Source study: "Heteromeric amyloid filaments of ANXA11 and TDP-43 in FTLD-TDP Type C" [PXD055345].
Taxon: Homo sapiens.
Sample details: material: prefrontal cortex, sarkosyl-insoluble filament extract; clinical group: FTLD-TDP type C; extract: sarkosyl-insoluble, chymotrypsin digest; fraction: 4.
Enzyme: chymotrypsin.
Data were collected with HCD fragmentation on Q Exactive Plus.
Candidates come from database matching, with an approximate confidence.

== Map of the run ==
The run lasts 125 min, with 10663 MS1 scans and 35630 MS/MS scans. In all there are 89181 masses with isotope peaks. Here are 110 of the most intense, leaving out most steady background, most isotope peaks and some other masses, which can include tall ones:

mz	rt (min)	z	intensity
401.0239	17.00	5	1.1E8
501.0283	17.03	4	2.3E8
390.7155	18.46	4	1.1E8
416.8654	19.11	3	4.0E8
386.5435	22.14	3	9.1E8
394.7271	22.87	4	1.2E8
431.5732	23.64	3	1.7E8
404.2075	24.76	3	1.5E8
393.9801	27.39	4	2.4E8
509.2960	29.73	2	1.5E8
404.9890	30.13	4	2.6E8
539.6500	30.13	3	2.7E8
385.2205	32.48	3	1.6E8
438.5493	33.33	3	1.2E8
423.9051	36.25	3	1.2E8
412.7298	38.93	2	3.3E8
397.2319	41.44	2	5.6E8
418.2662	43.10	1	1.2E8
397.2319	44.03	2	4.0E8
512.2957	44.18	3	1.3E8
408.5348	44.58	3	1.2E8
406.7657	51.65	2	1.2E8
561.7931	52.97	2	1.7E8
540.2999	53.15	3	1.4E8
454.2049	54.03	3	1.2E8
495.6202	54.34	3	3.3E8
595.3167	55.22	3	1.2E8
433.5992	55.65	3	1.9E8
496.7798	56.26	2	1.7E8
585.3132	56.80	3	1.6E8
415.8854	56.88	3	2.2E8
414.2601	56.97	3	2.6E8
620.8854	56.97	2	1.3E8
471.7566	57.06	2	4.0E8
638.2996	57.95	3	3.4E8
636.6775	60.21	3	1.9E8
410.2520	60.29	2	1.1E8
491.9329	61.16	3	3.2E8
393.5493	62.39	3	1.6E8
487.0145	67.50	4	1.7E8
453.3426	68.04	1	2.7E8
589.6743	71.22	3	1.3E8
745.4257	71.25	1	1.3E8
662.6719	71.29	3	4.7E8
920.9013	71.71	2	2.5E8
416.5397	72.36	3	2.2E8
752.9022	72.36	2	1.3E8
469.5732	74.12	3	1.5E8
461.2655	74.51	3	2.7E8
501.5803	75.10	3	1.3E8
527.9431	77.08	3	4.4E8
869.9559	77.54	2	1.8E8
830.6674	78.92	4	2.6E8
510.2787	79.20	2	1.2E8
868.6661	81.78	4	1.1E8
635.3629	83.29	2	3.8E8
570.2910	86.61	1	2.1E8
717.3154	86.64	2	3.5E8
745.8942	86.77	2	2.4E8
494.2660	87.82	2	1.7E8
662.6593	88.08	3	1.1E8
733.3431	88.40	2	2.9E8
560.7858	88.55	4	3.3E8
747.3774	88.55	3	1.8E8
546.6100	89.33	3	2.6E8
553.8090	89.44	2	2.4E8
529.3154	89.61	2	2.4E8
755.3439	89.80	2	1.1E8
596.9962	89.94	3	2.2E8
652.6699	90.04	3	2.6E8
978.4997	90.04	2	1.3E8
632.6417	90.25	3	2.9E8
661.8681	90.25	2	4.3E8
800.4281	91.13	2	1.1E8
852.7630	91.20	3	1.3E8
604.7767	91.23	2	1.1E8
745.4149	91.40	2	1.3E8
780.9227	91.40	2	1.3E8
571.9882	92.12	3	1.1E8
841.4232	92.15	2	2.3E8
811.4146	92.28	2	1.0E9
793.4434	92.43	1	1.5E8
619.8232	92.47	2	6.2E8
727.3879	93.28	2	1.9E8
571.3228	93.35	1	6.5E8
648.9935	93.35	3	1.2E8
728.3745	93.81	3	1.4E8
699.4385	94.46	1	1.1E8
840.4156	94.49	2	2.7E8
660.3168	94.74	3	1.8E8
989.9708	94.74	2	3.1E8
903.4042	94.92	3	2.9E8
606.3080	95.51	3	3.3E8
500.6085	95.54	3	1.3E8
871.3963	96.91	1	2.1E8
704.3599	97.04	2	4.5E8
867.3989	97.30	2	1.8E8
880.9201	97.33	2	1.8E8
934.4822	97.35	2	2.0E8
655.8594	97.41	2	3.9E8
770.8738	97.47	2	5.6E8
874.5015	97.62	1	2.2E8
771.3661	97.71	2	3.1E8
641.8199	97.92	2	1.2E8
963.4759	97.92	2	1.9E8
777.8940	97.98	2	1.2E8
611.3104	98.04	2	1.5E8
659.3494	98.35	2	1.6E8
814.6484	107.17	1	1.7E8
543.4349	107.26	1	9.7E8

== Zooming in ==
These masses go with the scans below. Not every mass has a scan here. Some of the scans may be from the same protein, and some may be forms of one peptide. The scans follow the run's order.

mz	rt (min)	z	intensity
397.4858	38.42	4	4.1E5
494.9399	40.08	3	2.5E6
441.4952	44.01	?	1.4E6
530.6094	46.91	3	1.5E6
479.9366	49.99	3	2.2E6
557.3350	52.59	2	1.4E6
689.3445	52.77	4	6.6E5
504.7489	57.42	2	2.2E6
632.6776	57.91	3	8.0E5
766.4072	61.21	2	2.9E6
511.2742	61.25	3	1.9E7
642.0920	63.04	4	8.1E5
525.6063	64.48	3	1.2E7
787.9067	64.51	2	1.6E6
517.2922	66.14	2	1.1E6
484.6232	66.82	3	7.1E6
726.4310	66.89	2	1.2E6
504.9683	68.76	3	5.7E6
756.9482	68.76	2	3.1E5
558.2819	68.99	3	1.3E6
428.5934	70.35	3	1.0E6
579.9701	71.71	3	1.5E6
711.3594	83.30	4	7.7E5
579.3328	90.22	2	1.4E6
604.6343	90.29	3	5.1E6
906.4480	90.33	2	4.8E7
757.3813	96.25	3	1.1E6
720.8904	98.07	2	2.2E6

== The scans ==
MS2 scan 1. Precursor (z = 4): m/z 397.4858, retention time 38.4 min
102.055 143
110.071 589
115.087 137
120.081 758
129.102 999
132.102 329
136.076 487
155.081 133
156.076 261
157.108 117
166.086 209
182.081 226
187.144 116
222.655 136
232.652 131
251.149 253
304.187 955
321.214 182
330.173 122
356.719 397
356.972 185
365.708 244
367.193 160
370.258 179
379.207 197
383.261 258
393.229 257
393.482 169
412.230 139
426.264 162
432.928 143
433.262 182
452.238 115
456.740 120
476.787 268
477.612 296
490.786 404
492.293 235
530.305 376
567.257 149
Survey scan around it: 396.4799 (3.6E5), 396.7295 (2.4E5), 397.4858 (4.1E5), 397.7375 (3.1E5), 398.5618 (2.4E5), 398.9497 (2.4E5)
Peak assignments: 182.081 = y1 +Y; 304.187 = y4 2+ +IRR; 477.612 = y12 3+; 412.230 = b4; 426.264 = b8 2+; 490.786 = b9 2+ +E; 530.305 = y8-NH3 2+; 393.229 = precursor-NH3 4+; 102.055 = Imm-E; 136.076 = Imm-Y; 393.482 = precursor-NH3 4+ 13C
Putative IDs:
* RPGTVALREIRRY (medium)

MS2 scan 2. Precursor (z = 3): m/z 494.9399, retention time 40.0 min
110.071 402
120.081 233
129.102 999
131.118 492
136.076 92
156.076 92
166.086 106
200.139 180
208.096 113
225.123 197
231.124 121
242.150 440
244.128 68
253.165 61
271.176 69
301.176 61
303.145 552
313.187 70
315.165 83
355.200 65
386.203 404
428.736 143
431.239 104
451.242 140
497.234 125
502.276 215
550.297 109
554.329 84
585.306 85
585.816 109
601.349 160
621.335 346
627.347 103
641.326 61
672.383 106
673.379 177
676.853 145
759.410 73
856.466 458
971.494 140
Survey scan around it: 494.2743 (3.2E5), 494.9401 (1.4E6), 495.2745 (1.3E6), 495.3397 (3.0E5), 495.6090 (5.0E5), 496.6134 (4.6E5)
Peak assignments: 166.086 = y1 +F; 303.145 = y2 +H; 431.239 = y3 +K; 502.276 = y4 +A; 601.349 = y5 +V; 301.176 = y5 2+; 672.383 = y6 +A; 759.410 = y7 +S; 856.466 = y8 +P; 428.736 = y8 2+; 971.494 = y9 +D; 550.297 = y10 2+ +K; 585.816 = y11 2+ +A; 621.335 = y12 2+ +A; 242.150 = b2 +LQ; 313.187 = b3 +A; 627.347 = b6 +AKD; 676.853 = y13-NH3 2+; 225.123 = b2-NH3; 200.139 = int. AK; 244.128 = int. KD; 271.176 = int. AAK; 315.165 = int. AKD; 355.200 = int. PSAV; 386.203 = int. AAKD; 554.329 = int. PSAVAK; 110.071 = Imm-H; 120.081 = Imm-F
Putative IDs:
* LQAAKDPSAVAKHF (high)

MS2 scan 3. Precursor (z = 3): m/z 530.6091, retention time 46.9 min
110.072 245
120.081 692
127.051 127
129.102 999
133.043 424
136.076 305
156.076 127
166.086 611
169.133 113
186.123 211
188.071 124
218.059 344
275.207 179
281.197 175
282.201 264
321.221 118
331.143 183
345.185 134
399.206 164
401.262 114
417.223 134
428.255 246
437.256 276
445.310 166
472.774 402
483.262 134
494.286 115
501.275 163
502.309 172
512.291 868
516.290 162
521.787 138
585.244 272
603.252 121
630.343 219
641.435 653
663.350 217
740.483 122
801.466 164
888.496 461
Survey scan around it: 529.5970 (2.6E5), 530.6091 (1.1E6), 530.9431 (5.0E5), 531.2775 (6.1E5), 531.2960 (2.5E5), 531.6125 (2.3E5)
Peak assignments: 275.207 = y2 +KK; 445.310 = y4 +GI; 641.435 = y6 +PV; 321.221 = y6 2+; 801.466 = y7 +C[Carbamidomethyl]; 888.496 = y8 +S; 494.286 = y9 2+ +V; 630.343 = y13 2+; 218.059 = b2 +C[Carbamidomethyl]G; 331.143 = b3 +L; 603.252 = b7; 129.102 = y1-H2O; 585.244 = b7-H2O; 133.043 = a1
Putative IDs:
* C[Carbamidomethyl]GLGGTGVSC[Carbamidomethyl]PVGIKK (high)

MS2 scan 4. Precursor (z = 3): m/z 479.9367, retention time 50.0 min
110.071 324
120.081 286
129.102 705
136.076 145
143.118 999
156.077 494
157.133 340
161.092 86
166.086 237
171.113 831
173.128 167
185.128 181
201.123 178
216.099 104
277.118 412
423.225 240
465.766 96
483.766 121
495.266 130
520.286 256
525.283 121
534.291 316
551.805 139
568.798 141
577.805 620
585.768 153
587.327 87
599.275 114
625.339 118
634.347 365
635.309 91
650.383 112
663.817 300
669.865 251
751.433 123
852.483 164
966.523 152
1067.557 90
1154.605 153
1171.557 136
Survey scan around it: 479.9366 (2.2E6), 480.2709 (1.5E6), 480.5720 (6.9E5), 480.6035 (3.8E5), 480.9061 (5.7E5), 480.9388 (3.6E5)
Peak assignments: 166.086 = y1 +F; 423.225 = y3 +KE; 650.383 = y5 +KV; 751.433 = y6 +T; 852.483 = y7 +T; 966.523 = y8 +N; 483.766 = y8 2+; 534.291 = y9 2+ +T; 1154.605 = y10 +S; 577.805 = y10 2+; 634.347 = y11 2+ +L; 669.865 = y12 2+ +A; 171.113 = b2 +VA; 277.118 = y2-H2O; 525.283 = y9-H2O 2+; 568.798 = y10-H2O 2+; 625.339 = y11-H2O 2+; 143.118 = a2; 157.133 = int. AL-CO; 173.128 = int. LS-CO; 185.128 = int. AL; 201.123 = int. LS; 216.099 = int. TN; 120.081 = Imm-F
Putative IDs:
* VALSTNTTKVKEF (high)

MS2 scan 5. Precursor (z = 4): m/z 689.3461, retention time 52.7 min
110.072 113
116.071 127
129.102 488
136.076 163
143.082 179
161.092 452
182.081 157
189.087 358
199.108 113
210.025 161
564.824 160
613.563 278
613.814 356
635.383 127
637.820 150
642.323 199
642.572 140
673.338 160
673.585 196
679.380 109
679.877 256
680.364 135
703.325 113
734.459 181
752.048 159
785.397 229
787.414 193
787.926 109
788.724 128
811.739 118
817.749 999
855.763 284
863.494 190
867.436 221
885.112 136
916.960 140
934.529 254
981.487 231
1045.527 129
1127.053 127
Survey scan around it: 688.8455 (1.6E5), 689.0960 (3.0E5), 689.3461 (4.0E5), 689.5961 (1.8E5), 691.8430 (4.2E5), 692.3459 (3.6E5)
Peak assignments: 182.081 = y1 +Y; 635.383 = y5; 734.459 = y6 +V; 863.494 = y7 +E; 934.529 = y8 +A; 679.380 = y12 2+; 787.414 = y14 2+ +SE; 867.436 = y15 2+ +C[Carbamidomethyl]; 916.960 = y16 2+ +V; 981.487 = y17 2+ +E; 1045.527 = y18 2+ +K; 1127.053 = y19 2+ +Y; 785.397 = y20 3+ +T; 817.749 = y21 3+ +P; 613.563 = y21 4+; 855.763 = y22 3+ +N; 189.087 = b2 +TS; 161.092 = a2; 199.108 = int. PT; 110.072 = Imm-H; 136.076 = Imm-Y; 613.814 = y21 4+ 13C; 679.877 = y12 2+ 13C
Putative IDs:
* TSNPTYKEVC[Carbamidomethyl]SEKTGHAEVVRVVY via the M+1 peak (high)

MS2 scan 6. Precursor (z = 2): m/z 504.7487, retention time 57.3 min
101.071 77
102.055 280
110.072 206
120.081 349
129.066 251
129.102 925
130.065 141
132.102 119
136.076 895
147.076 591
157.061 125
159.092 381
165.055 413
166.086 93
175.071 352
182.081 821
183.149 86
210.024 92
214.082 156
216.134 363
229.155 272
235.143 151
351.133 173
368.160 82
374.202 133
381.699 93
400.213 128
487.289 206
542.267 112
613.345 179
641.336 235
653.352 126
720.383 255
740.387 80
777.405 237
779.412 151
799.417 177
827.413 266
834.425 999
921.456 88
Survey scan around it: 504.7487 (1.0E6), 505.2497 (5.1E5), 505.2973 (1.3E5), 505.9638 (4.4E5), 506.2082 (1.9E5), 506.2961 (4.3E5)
Peak assignments: 182.081 = y1 +Y; 368.160 = y2 +W; 720.383 = y5 +PRV; 777.405 = y6 +G; 834.425 = y7 +G; 921.456 = y8 +S; 175.071 = b2 +SS; 542.267 = b6; 641.336 = b7 +V; 827.413 = b8 +W; 157.061 = b2-H2O; 214.082 = b3-H2O; 147.076 = a2; 613.345 = a7; 799.417 = a8; 136.076 = Imm-Y; 159.092 = Imm-W
Putative IDs:
* SSGGPRVWY (high)

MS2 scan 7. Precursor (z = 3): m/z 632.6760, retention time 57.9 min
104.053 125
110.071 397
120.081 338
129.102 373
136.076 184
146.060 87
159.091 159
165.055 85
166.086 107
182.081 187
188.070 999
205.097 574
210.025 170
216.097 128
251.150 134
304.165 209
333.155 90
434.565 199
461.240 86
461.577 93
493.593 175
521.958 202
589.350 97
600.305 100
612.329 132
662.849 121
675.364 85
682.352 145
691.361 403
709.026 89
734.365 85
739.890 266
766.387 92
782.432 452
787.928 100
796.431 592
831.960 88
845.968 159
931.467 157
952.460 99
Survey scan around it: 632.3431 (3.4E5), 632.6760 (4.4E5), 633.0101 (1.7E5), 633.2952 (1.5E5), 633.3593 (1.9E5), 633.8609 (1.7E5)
Peak assignments: 205.097 = y1 +W; 304.165 = y2 +V; 612.329 = b11 2+; 662.849 = b12 2+ +T; 691.361 = b13 2+ +G; 739.890 = b14 2+ +P; 796.431 = b15 2+ +I; 845.968 = b16 2+ +V; 682.352 = b13-H2O 2+; 110.071 = Imm-H; 159.091 = Imm-W
Putative IDs:
* ITKSGTRVDHQTGPIVW via the M+1 peak (fairly high)

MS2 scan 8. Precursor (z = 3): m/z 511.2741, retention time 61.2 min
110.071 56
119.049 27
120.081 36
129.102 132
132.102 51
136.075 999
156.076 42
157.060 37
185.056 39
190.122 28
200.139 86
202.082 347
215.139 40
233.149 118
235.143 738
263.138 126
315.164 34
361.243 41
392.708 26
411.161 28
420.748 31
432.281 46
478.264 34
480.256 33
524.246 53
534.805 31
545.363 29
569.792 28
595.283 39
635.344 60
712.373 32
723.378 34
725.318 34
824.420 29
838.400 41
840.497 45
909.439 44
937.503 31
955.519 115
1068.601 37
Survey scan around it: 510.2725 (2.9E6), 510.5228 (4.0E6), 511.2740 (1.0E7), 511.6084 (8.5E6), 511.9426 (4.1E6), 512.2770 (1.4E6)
Peak assignments: 132.102 = y1 +L; 233.149 = y2 +T; 361.243 = y3 +K; 432.281 = y4 +A; 545.363 = y5 +I; 840.497 = y8 +GTH; 420.748 = y8 2+; 955.519 = y9 +D; 478.264 = y9 2+; 1068.601 = y10 +I; 534.805 = y10 2+; 635.344 = y12 2+ +SN; 263.138 = b2 +YV; 215.139 = y2-H2O; 937.503 = y9-H2O; 235.143 = a2; 200.139 = int. AK; 202.082 = int. SN; 315.164 = int. SNI; 411.161 = int. DGTH; 110.071 = Imm-H; 136.075 = Imm-Y
Putative IDs:
* YVSNIDGTHIAKTL (high)

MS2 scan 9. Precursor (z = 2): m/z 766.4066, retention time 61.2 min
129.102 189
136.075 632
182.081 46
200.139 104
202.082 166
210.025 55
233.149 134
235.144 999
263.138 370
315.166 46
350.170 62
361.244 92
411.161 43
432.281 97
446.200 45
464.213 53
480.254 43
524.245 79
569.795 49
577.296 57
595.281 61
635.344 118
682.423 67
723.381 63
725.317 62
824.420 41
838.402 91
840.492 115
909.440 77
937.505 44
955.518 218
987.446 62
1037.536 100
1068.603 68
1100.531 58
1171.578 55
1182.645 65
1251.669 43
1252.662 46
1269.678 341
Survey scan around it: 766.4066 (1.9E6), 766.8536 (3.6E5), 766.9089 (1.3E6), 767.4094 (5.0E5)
The same neutral mass as scan 8, at another charge and at about the same time. The peaks in common include that scan's b2, y2, y3, y4, y8, y9, y10 and y12 2+.
Peak assignments: 233.149 = y2 +TL; 361.244 = y3 +K; 432.281 = y4 +A; 682.423 = y6 +HI; 840.492 = y8 +GT; 955.518 = y9 +D; 1068.603 = y10 +I; 1182.645 = y11 +N; 1269.678 = y12 +S; 635.344 = y12 2+; 263.138 = b2 +YV; 350.170 = b3 +S; 464.213 = b4 +N; 577.296 = b5 +I; 987.446 = b9; 1100.531 = b10 +I; 1171.578 = b11 +A; 937.505 = y9-H2O; 1251.669 = y12-H2O; 446.200 = b4-H2O; 235.144 = a2; 200.139 = int. AK; 202.082 = int. SN; 315.166 = int. SNI; 411.161 = int. DGTH; 136.075 = Imm-Y; 1252.662 = y12-H2O 13C
Putative IDs:
* YVSNIDGTHIAKTL (high)

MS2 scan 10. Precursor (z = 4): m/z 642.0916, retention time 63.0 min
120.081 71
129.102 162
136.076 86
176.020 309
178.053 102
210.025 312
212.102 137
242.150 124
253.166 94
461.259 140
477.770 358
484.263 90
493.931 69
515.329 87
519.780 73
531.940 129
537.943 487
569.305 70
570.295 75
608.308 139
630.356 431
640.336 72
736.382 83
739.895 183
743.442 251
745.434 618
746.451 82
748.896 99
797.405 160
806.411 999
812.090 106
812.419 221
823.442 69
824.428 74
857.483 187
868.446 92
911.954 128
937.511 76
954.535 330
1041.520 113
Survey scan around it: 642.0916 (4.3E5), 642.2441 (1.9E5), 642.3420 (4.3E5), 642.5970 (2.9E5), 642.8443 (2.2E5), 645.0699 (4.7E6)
Peak assignments: 515.329 = y4; 630.356 = y5 +D; 743.442 = y6 +I; 857.483 = y7 +N; 954.535 = y8 +P; 477.770 = y8 2+; 569.305 = b5; 748.896 = b13 2+; 806.411 = b14 2+ +D; 537.943 = b14 3+; 570.295 = b15 3+ +P; 911.954 = b16 2+ +N; 608.308 = b16 3+; 736.382 = b19 3+ +IDR; 812.090 = b21 3+ +IN; 937.511 = y8-NH3; 253.166 = b2-NH3; 739.895 = b13-H2O 2+; 797.405 = b14-H2O 2+; 212.102 = int. PN; 812.419 = b21 3+ 13C
Putative IDs:
* IRPSDRNQKNSLSDPNIDRINL (fairly high)

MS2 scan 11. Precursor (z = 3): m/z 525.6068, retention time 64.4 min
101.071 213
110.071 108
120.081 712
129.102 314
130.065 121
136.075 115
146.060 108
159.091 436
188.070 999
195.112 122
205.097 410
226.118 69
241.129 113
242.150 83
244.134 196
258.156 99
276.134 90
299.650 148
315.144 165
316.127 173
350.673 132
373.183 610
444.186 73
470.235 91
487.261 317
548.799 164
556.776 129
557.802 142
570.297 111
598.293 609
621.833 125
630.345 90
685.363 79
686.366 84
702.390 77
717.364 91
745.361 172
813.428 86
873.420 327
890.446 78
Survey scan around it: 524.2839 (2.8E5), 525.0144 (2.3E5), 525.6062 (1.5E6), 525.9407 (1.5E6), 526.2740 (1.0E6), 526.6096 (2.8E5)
Peak assignments: 205.097 = y1 +W; 702.390 = y5; 258.156 = b2 +TR; 373.183 = b3 +D; 470.235 = b4 +P; 598.293 = b5 +Q; 299.650 = b5 2+; 745.361 = b6 +F; 873.420 = b7 +Q; 557.802 = b9 2+ +KL; 621.833 = b10 2+ +Q; 315.144 = y2-H2O; 316.127 = y2-NH3; 444.186 = y3-NH3; 685.363 = y5-NH3; 813.428 = y6-NH3; 241.129 = b2-NH3; 548.799 = b9-H2O 2+; 570.297 = a5; 717.364 = a6; 226.118 = int. PQ; 242.150 = int. LQ; 276.134 = int. QF; 101.071 = Imm-Q; 120.081 = Imm-F; 159.091 = Imm-W
Putative IDs:
* TRDPQFQKLQQW (high)

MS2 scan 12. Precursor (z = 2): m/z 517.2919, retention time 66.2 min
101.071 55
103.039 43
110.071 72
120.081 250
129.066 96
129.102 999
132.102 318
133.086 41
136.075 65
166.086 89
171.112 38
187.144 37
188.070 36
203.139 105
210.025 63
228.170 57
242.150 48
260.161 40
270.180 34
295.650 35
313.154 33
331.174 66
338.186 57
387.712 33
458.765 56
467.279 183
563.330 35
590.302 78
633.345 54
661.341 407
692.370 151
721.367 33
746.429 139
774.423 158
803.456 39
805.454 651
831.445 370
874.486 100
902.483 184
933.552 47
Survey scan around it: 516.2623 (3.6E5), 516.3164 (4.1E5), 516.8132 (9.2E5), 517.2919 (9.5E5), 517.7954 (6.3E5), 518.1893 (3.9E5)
Peak assignments: 132.102 = y1 +L; 203.139 = y2 +A; 260.161 = y3 +G; 590.302 = b5; 661.341 = b6 +A; 331.174 = b6 2+; 774.423 = b7 +I; 387.712 = b7 2+; 831.445 = b8 +G; 902.483 = b9 +A; 242.150 = y3-H2O; 633.345 = a6; 746.429 = a7; 803.456 = a8; 874.486 = a9; 101.071 = Imm-Q; 120.081 = Imm-F
Putative IDs:
* RFQSAAIGAL (high)
Further peaks fit a co-eluting peptide: VKLERIQF [z=2] - 166.086 = y1; 228.170 = b2; 563.330 = y4; 692.370 = y5; 805.454 = y6; 933.552 = y7

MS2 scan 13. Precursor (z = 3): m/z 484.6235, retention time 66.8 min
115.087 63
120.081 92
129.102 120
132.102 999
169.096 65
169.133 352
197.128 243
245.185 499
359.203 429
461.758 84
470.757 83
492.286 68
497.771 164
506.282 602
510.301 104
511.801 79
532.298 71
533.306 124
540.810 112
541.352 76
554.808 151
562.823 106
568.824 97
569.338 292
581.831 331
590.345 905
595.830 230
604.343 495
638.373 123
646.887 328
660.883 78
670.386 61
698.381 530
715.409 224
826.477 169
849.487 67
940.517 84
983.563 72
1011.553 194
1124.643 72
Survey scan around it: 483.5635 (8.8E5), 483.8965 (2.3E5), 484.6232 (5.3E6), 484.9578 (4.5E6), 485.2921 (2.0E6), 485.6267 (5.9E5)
Peak assignments: 132.102 = y1 +L; 245.185 = y2 +L; 359.203 = b3 +RTT; 569.338 = b5 +PL; 698.381 = b6 +E; 826.477 = b7 +K; 940.517 = b8 +N; 1011.553 = b9 +A; 506.282 = b9 2+; 554.808 = b10 2+ +P; 604.343 = b11 2+ +V; 660.883 = b12 2+ +L; 461.758 = b8-H2O 2+; 497.771 = b9-NH3 2+; 595.830 = b11-NH3 2+; 670.386 = a6; 983.563 = a9; 169.096 = int. AP; 169.133 = int. PV-CO; 197.128 = int. PV
Putative IDs:
* RTTPLEKNAPVLL (high)

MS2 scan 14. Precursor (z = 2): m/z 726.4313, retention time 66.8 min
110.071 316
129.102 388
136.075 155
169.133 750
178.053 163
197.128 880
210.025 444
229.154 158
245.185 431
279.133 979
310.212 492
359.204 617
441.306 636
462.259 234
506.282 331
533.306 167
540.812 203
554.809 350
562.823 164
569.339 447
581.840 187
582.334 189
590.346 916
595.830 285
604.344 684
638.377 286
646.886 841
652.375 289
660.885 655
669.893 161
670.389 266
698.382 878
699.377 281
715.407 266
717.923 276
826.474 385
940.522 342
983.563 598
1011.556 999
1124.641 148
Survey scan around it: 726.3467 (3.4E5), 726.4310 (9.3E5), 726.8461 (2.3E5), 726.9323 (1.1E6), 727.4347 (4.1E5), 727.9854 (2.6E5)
The same neutral mass as scan 13, at another charge and at about the same time. Recurring here: scan 13's b7, b8, b9, b9 2+, b10 2+, b11 2+, b12 2+ and y2.
Peak assignments: 245.185 = y2 +LL; 441.306 = y4 +PV; 359.204 = b3 +RTT; 569.339 = b5 +PL; 698.382 = b6 +E; 826.474 = b7 +K; 940.522 = b8 +N; 1011.556 = b9 +A; 506.282 = b9 2+; 554.809 = b10 2+ +P; 604.344 = b11 2+ +V; 660.885 = b12 2+ +L; 595.830 = b11-NH3 2+; 652.375 = b12-NH3 2+; 670.389 = a6; 983.563 = a9; 717.923 = precursor-NH3 2+; 169.133 = int. PV-CO; 197.128 = int. PV; 310.212 = int. PVL
Putative IDs:
* RTTPLEKNAPVLL (high)

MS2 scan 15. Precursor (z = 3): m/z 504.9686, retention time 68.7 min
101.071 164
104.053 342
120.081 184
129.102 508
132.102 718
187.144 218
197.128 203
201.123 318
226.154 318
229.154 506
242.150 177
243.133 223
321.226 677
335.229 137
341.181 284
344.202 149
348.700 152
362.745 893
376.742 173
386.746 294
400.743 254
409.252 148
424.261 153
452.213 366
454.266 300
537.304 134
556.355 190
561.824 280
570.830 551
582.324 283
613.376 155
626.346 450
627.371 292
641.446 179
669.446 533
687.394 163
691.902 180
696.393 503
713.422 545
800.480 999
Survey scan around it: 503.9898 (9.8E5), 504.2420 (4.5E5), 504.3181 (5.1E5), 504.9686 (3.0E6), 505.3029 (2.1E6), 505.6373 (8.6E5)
Peak assignments: 132.102 = y1 +L; 713.422 = y6; 556.355 = b5; 669.446 = b6 +I; 335.229 = b6 2+; 800.480 = b7 +M; 400.743 = b7 2+; 570.830 = b10 2+ +PKD; 627.371 = b11 2+ +I; 242.150 = y2-H2O; 243.133 = y2-NH3; 696.393 = y6-NH3; 348.700 = y6-NH3 2+; 561.824 = b10-H2O 2+; 641.446 = a6; 201.123 = int. VT; 226.154 = int. PK; 341.181 = int. PKD; 454.266 = int. PKDI; 582.324 = int. PKDIQ; 101.071 = Imm-Q; 104.053 = Imm-M
Putative IDs:
* AKRVTIMPKDIQL (high)

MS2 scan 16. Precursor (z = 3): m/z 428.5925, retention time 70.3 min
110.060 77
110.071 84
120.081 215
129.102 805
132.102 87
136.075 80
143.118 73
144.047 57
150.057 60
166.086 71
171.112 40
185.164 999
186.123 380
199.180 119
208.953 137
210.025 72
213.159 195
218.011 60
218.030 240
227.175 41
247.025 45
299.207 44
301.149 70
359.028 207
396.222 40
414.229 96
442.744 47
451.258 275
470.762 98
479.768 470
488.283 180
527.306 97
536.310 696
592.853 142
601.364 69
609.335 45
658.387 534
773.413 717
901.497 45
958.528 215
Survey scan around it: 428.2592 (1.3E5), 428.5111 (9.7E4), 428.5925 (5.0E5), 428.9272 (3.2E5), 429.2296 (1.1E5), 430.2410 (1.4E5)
Peak assignments: 132.102 = y1 +L; 488.283 = y4 +ARE; 601.364 = y5 +L; 658.387 = y6 +G; 773.413 = y7 +D; 451.258 = y8 2+ +K; 958.528 = y9 +G; 479.768 = y9 2+; 536.310 = y10 2+ +L; 592.853 = y11 2+ +I; 213.159 = b2 +VI; 442.744 = y8-NH3 2+; 470.762 = y9-H2O 2+; 527.306 = y10-H2O 2+; 185.164 = a2; 143.118 = int. LG-CO; 171.112 = int. LG; 186.123 = int. GK; 199.180 = int. IL-CO; 227.175 = int. IL; 299.207 = int. LGK; 301.149 = int. GKD
Putative IDs:
* VILGKDGLAREL (high)

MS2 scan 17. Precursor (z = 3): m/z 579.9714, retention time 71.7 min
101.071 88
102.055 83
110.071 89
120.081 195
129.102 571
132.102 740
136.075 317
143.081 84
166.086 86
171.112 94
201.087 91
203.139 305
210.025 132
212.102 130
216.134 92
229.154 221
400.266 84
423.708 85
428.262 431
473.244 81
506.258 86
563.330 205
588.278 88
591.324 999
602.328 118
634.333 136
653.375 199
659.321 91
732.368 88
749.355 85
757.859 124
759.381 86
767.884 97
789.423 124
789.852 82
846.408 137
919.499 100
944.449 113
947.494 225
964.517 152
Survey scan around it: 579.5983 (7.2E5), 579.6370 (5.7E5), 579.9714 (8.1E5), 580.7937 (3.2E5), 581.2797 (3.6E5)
Peak assignments: 132.102 = y1 +L; 203.139 = y2 +A; 428.262 = b4; 591.324 = b5 +Y; 789.423 = b7 +PT; 947.494 = b9 +SA; 602.328 = b11 2+ +KQ; 732.368 = b13 2+ +ME; 767.884 = b14 2+ +A; 759.381 = b14-NH3 2+; 400.266 = a4; 563.330 = a5; 919.499 = a9; 143.081 = int. AA; 201.087 = int. EA; 101.071 = Imm-Q; 102.055 = Imm-E; 136.075 = Imm-Y
Putative IDs:
* RSAIYPTSAKQMEAAL via the M+1 peak (high)

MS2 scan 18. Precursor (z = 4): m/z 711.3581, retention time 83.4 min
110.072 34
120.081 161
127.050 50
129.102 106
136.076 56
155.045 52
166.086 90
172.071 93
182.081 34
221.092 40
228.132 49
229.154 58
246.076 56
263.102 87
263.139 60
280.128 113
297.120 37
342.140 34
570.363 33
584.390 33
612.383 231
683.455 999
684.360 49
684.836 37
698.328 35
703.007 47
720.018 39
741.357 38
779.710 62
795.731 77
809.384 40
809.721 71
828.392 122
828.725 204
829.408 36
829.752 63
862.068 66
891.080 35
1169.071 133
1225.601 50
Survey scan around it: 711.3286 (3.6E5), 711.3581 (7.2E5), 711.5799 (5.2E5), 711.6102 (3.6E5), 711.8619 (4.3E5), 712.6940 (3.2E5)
Peak assignments: 166.086 = y1 +F; 280.128 = y2 +N; 570.363 = b5; 684.360 = b13 2+; 1169.071 = b23 2+; 779.710 = b23 3+; 1225.601 = b24 2+ +L; 263.102 = y2-NH3; 829.408 = y16-NH3 2+; 110.072 = Imm-H; 120.081 = Imm-F
Putative IDs:
* AKKIEPELDGSAQVTSHDASTNGLINF (low)

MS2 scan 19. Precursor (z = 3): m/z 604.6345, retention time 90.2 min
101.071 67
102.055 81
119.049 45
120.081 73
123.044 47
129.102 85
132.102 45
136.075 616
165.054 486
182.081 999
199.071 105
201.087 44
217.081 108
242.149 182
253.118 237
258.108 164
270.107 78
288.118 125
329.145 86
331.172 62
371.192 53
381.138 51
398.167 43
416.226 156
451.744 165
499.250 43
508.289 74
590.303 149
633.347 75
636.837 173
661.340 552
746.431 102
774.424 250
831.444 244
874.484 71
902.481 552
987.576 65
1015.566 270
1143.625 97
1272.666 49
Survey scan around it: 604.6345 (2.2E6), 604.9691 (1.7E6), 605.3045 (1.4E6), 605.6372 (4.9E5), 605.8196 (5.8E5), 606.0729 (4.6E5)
Against scan 12, this peptide measures about 778.31 Da heavier. The peaks in common include scan 12's b5, b6, b6 2+, b7, b8 and b9.
Peak assignments: 182.081 = y1 +Y; 253.118 = y2 +A; 590.303 = b5; 661.340 = b6 +A; 331.172 = b6 2+; 774.424 = b7 +I; 831.444 = b8 +G; 416.226 = b8 2+; 902.481 = b9 +A; 451.744 = b9 2+; 1015.566 = b10 +L; 508.289 = b10 2+; 1143.625 = b11 +Q; 1272.666 = b12 +E; 636.837 = b12 2+; 633.347 = a6; 746.431 = a7; 874.484 = a9; 987.576 = a10; 199.071 = int. SE-H2O; 201.087 = int. EA; 217.081 = int. SE; 242.149 = int. LQ; 258.108 = int. QE; 270.107 = int. EAS-H2O; 288.118 = int. EAS; 329.145 = int. QEA; 371.192 = int. LQE; 101.071 = Imm-Q; 102.055 = Imm-E; 120.081 = Imm-F; 136.075 = Imm-Y
Putative IDs:
* RFQSAAIGALQEASEAY (high)

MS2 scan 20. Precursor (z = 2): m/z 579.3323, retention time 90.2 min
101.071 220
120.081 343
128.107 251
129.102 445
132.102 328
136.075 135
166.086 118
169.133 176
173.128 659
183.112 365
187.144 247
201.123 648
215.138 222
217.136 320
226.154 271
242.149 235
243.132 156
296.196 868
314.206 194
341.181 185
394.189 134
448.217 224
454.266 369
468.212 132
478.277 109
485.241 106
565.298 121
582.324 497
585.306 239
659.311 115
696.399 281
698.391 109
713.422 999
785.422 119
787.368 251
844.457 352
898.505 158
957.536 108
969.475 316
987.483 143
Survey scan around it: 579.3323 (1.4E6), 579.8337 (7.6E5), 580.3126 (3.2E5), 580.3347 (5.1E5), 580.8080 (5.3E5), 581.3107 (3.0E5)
Against scan 15, this peptide measures about 355.23 Da lighter. The peaks in common include that scan's y1 and y6. Shifted by that mass: scan 15's b5 to 201.123 (b2 here), b6 to 314.206 (b3 here).
Peak assignments: 132.102 = y1 +L; 713.422 = y6; 844.457 = y7 +M; 957.536 = y8 +I; 201.123 = b2 +VT; 314.206 = b3 +I; 785.422 = b7; 898.505 = b8 +I; 242.149 = y2-H2O; 243.132 = y2-NH3; 183.112 = b2-H2O; 296.196 = b3-H2O; 173.128 = a2; 187.144 = int. TI-CO; 215.138 = int. TI; 226.154 = int. PK; 341.181 = int. PKD; 454.266 = int. PKDI; 582.324 = int. PKDIQ; 101.071 = Imm-Q
Putative IDs:
* VTIMPKDIQL (high)

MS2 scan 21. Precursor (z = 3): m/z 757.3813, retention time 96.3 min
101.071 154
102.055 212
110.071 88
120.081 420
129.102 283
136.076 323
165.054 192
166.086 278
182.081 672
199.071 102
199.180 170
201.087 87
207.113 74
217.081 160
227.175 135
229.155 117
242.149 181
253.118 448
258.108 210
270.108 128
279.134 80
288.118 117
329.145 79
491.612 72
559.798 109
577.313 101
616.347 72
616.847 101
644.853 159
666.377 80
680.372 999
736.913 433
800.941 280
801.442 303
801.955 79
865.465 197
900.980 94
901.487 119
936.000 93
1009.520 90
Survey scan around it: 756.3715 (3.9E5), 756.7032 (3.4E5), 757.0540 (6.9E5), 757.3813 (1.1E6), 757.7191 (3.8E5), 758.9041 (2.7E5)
Peak assignments: 182.081 = y1 +Y; 253.118 = y2 +A; 559.798 = b10 2+; 616.347 = b11 2+ +I; 644.853 = b12 2+ +G; 680.372 = b13 2+ +A; 736.913 = b14 2+ +L; 800.941 = b15 2+ +Q; 865.465 = b16 2+ +E; 900.980 = b17 2+ +A; 199.071 = int. TD-H2O; 201.087 = int. EA; 217.081 = int. TD; 242.149 = int. LQ; 258.108 = int. QE; 270.108 = int. EAS-H2O; 288.118 = int. EAS; 329.145 = int. QEA; 101.071 = Imm-Q; 102.055 = Imm-E; 120.081 = Imm-F; 136.076 = Imm-Y; 616.847 = b11 2+ 13C; 801.442 = b15 2+ 13C; 901.487 = b17 2+ 13C
Putative IDs:
* KTDLRFQSAAIGALQEASEAY via the M+1 peak (low)

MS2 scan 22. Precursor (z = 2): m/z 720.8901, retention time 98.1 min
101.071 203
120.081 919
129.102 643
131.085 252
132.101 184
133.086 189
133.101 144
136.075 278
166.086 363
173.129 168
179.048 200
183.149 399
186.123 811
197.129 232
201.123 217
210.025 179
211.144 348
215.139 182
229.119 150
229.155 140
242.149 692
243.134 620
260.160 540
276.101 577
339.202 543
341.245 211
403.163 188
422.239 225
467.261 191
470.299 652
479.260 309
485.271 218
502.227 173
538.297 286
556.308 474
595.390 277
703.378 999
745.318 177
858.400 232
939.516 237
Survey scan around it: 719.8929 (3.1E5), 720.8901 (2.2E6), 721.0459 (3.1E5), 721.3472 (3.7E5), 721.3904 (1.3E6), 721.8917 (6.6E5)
Peak assignments: 132.101 = y1 +L; 260.160 = y2 +Q; 470.299 = y4 +PI; 403.163 = b3 +LC[Carbamidomethyl]E; 502.227 = b4 +V; 745.318 = b6 +QD; 858.400 = b7 +I; 242.149 = y2-H2O; 243.134 = y2-NH3; 101.071 = Imm-Q
Putative IDs:
* LC[Carbamidomethyl]EVQDIIPIQL (high)

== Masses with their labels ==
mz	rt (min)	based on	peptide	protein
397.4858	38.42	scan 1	RPGTVALREIRRY (uncertain)	H3-3A (or a close relative), if the peptide is right
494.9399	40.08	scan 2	LQAAKDPSAVAKHF	GPI
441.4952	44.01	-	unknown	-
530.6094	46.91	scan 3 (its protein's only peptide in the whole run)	C[Carbamidomethyl]GLGGTGVSC[Carbamidomethyl]PVGIKK	MSRA (rests on one peptide)
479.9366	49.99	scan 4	VALSTNTTKVKEF	GPI
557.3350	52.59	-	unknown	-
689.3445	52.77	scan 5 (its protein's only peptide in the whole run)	TSNPTYKEVC[Carbamidomethyl]SEKTGHAEVVRVVY via the M+1 peak	MSRA (rests on one peptide)
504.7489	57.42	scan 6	SSGGPRVWY	GPI
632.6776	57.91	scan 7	ITKSGTRVDHQTGPIVW via the M+1 peak	GPI
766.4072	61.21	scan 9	YVSNIDGTHIAKTL	GPI
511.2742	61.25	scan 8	YVSNIDGTHIAKTL	GPI
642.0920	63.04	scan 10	IRPSDRNQKNSLSDPNIDRINL	ARHGAP35
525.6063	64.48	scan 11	TRDPQFQKLQQW	GPI
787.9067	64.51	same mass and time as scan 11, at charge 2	TRDPQFQKLQQW	GPI
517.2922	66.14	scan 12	RFQSAAIGAL	H3-3A (or a close relative)
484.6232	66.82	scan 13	RTTPLEKNAPVLL	GPI
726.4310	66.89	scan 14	RTTPLEKNAPVLL	GPI
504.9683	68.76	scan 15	AKRVTIMPKDIQL	H3-3A (or a close relative)
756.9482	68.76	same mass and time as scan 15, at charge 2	AKRVTIMPKDIQL	H3-3A (or a close relative)
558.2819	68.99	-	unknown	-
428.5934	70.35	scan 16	VILGKDGLAREL	ARHGAP35
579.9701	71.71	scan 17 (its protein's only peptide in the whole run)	RSAIYPTSAKQMEAAL via the M+1 peak	MSRA (rests on one peptide)
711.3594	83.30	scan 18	AKKIEPELDGSAQVTSHDASTNGLINF (uncertain)	GPI, if the peptide is right
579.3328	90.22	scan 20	VTIMPKDIQL	H3-3A (or a close relative)
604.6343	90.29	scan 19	RFQSAAIGALQEASEAY	H3-3A (or a close relative)
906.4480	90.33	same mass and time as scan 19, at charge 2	RFQSAAIGALQEASEAY	H3-3A (or a close relative)
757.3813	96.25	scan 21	KTDLRFQSAAIGALQEASEAY via the M+1 peak (only a guess)	H3-3A, if the peptide is right
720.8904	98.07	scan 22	LC[Carbamidomethyl]EVQDIIPIQL	ARHGAP35

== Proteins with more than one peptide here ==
- Scans 2, 4, 6, 7, 8, 9, 11, 13 and 14: 7 peptides of Glucose-6-phosphate isomerase (GPI, P06744). These scans cover residues 5-16, 175-196, 230-256, 308-320 and 364-380 of its 558 residues. Scan 18 may belong here too.
- Scans 3, 5 and 17: 3 peptides of Mitochondrial peptide methionine sulfoxide reductase (MSRA, Q9UJ68). These scans cover residues 100-123, 158-173 and 220-235 of its 235 residues.
- Scans 10, 16 and 22: 3 peptides of Rho GTPase-activating protein 35 (ARHGAP35, Q9NRY4). These scans cover residues 579-612 and 874-885 of its 1499 residues.
- Scans 12, 15, 19 and 20: 4 peptides of Histone H3.3 (H3-3A, P84243). These scans cover residues 84-100 and 115-127 of its 136 residues. Each could also come from a close relative. Scans 1 and 21 may belong here too.